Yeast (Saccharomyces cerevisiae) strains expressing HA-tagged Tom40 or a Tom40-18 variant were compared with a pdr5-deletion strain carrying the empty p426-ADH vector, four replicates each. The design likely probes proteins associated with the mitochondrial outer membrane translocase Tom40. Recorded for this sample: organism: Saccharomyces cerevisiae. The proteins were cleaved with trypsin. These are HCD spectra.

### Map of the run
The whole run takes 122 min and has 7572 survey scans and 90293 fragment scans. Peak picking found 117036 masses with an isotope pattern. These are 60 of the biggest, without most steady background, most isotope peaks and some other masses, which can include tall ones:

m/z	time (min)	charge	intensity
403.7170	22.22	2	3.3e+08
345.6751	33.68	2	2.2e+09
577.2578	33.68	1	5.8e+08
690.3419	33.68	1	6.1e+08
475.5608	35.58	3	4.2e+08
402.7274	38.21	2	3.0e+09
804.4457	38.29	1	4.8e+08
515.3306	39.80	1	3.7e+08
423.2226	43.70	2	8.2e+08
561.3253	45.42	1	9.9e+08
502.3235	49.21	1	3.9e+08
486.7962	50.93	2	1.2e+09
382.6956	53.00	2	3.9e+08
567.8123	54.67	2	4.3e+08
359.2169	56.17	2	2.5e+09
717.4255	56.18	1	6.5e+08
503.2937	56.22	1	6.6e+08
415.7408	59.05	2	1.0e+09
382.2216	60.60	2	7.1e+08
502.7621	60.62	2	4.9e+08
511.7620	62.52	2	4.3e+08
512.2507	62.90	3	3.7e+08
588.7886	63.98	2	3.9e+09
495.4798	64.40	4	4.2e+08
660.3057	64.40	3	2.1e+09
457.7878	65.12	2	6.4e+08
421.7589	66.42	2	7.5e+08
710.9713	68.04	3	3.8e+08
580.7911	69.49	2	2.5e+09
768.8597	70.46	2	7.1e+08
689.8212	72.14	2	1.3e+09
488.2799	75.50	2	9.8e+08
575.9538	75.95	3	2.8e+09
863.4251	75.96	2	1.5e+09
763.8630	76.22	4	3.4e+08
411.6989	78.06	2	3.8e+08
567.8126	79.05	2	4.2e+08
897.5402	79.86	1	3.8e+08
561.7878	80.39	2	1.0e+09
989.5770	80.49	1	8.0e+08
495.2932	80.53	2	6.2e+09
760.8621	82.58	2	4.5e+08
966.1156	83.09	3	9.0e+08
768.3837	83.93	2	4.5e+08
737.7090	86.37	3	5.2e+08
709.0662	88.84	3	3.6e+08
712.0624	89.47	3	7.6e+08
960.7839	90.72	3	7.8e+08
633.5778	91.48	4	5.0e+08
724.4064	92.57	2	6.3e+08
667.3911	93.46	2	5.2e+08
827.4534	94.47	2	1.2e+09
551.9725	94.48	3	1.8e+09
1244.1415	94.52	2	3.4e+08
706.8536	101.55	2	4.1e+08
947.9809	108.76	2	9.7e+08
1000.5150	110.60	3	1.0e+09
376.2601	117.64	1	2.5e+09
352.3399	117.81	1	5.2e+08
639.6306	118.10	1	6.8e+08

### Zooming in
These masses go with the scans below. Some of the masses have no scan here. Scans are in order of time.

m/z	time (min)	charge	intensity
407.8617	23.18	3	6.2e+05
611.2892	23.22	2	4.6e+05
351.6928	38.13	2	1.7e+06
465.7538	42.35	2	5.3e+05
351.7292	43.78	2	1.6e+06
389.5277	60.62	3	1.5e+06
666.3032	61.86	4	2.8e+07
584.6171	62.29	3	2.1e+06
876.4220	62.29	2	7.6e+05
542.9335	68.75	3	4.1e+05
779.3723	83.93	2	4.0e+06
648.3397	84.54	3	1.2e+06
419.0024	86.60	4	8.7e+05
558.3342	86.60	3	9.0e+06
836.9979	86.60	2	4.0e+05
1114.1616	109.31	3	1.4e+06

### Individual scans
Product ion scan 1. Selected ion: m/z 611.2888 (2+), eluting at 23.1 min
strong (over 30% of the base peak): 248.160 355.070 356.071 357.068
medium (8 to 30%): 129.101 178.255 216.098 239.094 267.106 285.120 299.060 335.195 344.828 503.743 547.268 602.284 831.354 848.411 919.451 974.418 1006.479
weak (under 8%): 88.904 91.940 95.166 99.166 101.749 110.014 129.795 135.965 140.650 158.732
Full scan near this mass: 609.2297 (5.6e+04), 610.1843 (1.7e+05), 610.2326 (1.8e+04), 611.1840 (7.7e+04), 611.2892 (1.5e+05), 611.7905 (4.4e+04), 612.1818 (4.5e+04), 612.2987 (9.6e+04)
Ranking:
1) AGSSAGANKDDTK, probability 90%
Ions assigned: y(2) (248.160) | y(8) (848.411) | b(11) (974.418) | y(9) (919.451) | y(10) (1006.479) | precursor-H2O 2+ (602.284) | b(4)-H2O (285.120) | y(10) 2+ (503.743) | b(3) (216.098) | y(1)-H2O (129.101)

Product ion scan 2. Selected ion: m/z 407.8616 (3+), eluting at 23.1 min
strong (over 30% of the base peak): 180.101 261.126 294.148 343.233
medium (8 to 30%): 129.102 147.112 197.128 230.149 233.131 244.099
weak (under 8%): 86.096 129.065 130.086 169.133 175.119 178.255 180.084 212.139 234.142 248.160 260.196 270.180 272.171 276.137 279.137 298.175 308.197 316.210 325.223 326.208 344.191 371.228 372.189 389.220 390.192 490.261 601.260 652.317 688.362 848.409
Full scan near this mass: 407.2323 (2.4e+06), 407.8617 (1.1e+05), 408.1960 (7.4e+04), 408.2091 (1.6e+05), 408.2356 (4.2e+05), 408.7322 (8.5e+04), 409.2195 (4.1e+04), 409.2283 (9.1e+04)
Ranking:
1) AGSSAGANKDDTK, probability 90%
Ions assigned: y(1) (147.112) | y(1)-H2O (129.102) | y(2)-H2O (230.149) | y(1)-NH3 (130.086) | y(2) (248.160) | y(8) (848.409) | b(2) (129.065)

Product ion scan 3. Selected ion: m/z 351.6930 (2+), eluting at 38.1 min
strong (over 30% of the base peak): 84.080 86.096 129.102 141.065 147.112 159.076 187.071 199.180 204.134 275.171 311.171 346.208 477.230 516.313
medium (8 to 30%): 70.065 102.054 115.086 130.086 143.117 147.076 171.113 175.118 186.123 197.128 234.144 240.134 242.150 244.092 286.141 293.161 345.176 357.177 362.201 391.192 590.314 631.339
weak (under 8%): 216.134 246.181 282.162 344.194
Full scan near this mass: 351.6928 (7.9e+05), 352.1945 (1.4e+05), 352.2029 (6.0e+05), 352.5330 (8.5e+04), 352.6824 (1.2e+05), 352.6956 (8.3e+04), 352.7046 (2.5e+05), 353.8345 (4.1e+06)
Ranking:
1) ADGIAAGK, probability 99%
Ions assigned: immonium L/I (86.096) | y(4) (346.208) | y(1)-H2O (129.102) | y(2) (204.134) | y(3) (275.171) | y(6) (516.313) | a(2) (159.076) | y(1) (147.112) | b(2) (187.071) | immonium K-NH3 (84.080) | b(3) (244.092) | int GIA (242.150) | y(1)-NH3 (130.086) | int GI-CO (143.117) | y(2)-H2O (186.123) | y(7) (631.339) | int GI (171.113) | b(4) (357.177) | int DGI (286.141)

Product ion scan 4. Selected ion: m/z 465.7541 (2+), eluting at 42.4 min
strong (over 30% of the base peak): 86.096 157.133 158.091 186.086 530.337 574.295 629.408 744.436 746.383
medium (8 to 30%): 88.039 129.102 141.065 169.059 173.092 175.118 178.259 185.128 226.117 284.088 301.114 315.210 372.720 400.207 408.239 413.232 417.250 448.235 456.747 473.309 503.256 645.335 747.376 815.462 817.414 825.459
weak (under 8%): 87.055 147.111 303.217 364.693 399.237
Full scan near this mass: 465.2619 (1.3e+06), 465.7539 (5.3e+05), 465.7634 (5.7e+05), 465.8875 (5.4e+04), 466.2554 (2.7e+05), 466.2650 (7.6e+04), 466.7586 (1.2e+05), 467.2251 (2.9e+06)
Ranking:
1) LATAAQAER, probability 99%
Ions assigned: y(1)-NH3 (158.091) | y(7) (746.383) | y(5) (574.295) | a(2) (157.133) | immonium L/I (86.096) | y(6) (645.335) | y(1) (175.118) | precursor-H2O 2+ (456.747) | b(2) (185.128) | y(8)-H2O 2+ (400.207) | y(8) (817.414) | y(4) (503.256) | int AT (173.092) | y(7)-H2O 2+ (364.693)

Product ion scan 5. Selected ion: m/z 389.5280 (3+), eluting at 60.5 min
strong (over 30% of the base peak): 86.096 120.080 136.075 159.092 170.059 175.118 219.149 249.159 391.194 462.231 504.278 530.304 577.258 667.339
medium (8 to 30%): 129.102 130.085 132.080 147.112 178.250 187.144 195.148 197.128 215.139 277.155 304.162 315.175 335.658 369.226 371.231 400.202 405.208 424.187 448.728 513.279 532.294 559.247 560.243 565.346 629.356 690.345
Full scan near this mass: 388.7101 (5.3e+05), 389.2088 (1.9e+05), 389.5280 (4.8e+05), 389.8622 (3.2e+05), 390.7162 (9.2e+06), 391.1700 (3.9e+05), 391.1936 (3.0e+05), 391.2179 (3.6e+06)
Ranking: not identified

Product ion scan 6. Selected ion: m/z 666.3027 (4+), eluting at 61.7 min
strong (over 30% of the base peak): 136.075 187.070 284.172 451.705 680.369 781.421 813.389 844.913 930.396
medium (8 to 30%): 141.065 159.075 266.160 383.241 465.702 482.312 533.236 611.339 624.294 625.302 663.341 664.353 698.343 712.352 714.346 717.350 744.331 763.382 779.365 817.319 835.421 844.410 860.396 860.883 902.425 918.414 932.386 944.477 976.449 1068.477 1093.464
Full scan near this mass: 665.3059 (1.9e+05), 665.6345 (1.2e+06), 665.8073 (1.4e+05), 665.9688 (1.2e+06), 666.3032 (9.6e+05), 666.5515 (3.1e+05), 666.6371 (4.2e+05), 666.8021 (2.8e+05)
Ranking: no peptide assigned

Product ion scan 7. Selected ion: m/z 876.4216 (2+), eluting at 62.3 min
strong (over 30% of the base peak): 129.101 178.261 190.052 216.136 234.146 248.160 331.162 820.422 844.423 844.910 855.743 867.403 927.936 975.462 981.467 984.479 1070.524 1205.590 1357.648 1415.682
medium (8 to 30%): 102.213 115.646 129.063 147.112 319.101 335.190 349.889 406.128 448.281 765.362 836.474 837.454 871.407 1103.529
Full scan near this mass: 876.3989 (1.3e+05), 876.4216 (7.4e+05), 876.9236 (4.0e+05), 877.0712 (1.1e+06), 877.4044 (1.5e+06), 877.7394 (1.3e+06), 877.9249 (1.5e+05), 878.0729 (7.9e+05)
Ranking:
1) SKDSTYSM[+15.9949]SSTLSLTK, probability 90%
Ions assigned: precursor-CH4SO 2+ (844.423) | y(1)-H2O (129.101) | b(2) (216.136) | y(10) (1070.524) | y(2) (248.160) | precursor-H2O 2+ (867.403) | b(3) (331.162) | y(4) (448.281) | y(8) (836.474) | y(1) (147.112)

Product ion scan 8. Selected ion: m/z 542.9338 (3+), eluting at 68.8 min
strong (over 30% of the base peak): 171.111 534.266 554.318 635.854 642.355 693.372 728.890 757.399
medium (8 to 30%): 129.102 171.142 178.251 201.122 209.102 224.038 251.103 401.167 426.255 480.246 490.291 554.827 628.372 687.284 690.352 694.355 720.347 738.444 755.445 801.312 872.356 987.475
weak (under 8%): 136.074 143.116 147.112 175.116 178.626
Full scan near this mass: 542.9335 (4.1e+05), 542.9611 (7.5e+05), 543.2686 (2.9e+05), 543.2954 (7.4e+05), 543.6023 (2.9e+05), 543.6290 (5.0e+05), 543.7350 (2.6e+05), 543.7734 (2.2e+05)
Ranking:
1) AHYDAENAISALHSK, probability 90%
Ions assigned: y(6) (642.355) | b(8) (872.356) | y(7) (755.445) | b(6) (687.284) | b(7) (801.312) | b(2) (209.102) | b(7) 2+ (401.167) | y(1)-H2O (129.102) | immonium Y (136.074) | y(1) (147.112)

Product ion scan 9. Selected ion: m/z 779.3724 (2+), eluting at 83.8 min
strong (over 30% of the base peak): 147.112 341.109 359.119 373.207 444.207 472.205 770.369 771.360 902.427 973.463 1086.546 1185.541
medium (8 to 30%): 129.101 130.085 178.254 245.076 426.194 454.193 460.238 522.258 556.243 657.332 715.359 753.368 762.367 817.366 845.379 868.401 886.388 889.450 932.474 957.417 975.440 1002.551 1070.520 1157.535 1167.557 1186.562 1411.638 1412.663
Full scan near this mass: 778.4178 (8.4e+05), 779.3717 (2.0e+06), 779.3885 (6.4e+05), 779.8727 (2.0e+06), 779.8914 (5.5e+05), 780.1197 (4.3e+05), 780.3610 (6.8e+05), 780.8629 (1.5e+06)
Ranking:
1) SPTEGEKDNLNPEK, probability 55%
2) something else, probability 45%
Ions assigned: y(3) (373.207) | y(9) (1086.546) | precursor-H2O 2+ (770.369) | b(5) (472.205) | b(11) (1185.541) | y(1) (147.112) | a(5) (444.207) | b(5)-H2O (454.193) | b(13) (1411.638) | y(1)-NH3 (130.085)

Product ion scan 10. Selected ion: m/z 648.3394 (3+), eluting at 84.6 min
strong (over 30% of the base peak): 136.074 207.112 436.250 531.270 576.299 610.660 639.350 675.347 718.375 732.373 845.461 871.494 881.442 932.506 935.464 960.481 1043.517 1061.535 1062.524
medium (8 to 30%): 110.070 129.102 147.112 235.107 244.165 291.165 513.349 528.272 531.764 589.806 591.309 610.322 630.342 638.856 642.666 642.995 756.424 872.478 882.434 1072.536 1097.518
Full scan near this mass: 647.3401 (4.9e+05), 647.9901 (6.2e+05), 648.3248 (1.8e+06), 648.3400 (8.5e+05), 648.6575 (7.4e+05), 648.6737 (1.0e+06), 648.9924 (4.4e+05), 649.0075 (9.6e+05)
Ranking:
1) NGPYKDLFHPEQLISGK, probability 90%
Ions assigned: immonium Y (136.074) | y(8) (871.494) | y(8) 2+ (436.250) | b(8) (935.464) | precursor-NH3 3+ iso1 (642.995) | y(3) (291.165) | y(1)-H2O (129.102) | y(1) (147.112) | immonium H (110.070) | b(9) (1072.536) | precursor-NH3 3+ (642.666) | y(13) 2+ (756.424)
Another precursor seems to contribute: REEIFGLDTYAAGSTSPK (3+, m/z 647.99): y(2) (244.165) | y(6) (576.299) | b(5) (675.347) | y(8) (718.375) | b(6) (732.373) | b(7) (845.461) | y(9) (881.442) | b(8) (960.481) | b(9) (1061.535) | y(11) (1097.518)

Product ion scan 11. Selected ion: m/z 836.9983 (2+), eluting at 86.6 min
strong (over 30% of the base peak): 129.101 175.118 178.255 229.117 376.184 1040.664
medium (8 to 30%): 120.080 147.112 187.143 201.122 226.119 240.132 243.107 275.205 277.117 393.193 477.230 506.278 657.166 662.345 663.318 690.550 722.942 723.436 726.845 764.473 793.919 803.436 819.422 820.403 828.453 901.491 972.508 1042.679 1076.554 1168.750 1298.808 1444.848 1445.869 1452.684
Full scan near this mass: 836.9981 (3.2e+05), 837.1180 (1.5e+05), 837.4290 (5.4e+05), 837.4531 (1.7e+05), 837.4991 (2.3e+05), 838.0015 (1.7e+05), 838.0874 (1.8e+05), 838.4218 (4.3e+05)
Ranking:
1) VEFEKPLLLLSEKK, probability 90%
Ions assigned: y(9) (1040.664) | b(2) (229.117) | y(1)-H2O (129.101) | b(3) (376.184) | a(2) (201.122) | y(10) (1168.750) | y(1) (147.112) | y(12) 2+ (722.942) | y(2) (275.205) | immonium F (120.080)

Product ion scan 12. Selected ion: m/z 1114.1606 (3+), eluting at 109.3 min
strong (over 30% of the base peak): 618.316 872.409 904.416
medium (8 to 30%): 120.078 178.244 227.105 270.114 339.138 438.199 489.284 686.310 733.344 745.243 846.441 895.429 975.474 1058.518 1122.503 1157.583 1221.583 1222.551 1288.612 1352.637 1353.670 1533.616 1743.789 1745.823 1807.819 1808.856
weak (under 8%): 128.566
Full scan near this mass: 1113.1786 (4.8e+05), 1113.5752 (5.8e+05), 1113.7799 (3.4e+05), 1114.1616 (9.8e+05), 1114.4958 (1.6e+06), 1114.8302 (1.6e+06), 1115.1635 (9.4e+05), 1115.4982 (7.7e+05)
Ranking:
1) WTYEEFESFTNVPN[+0.9840]GSVMVM[+15.9949]ELDESINR, probability 90%
Ions assigned: y(16) 2+ (904.416) | y(16)-CH4SO 2+ (872.409) | y(5) (618.316) | y(6) (733.344) | y(9) (1122.503) | y(11) (1352.637) | y(9)-CH4SO (1058.518) | y(16) (1807.819) | y(8) (975.474) | y(7) (846.441) | y(4) (489.284) | y(10) (1221.583) | y(10)-CH4SO (1157.583) | immonium F (120.078)

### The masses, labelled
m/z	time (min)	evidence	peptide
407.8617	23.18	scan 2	AGSSAGANKDDTK
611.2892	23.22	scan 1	AGSSAGANKDDTK
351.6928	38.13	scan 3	ADGIAAGK
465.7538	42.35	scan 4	LATAAQAER
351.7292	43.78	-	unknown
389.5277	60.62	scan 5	unknown
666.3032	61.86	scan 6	unknown
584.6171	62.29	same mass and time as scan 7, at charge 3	SKDSTYSM[+15.9949]SSTLSLTK
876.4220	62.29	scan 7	SKDSTYSM[+15.9949]SSTLSLTK
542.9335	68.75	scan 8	AHYDAENAISALHSK
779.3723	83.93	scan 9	SPTEGEKDNLNPEK (uncertain)
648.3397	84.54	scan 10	NGPYKDLFHPEQLISGK
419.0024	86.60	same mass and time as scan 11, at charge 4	VEFEKPLLLLSEKK
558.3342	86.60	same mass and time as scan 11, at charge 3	VEFEKPLLLLSEKK
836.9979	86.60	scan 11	VEFEKPLLLLSEKK
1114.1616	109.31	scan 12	WTYEEFESFTNVPN[+0.9840]GSVMVM[+15.9949]ELDESINR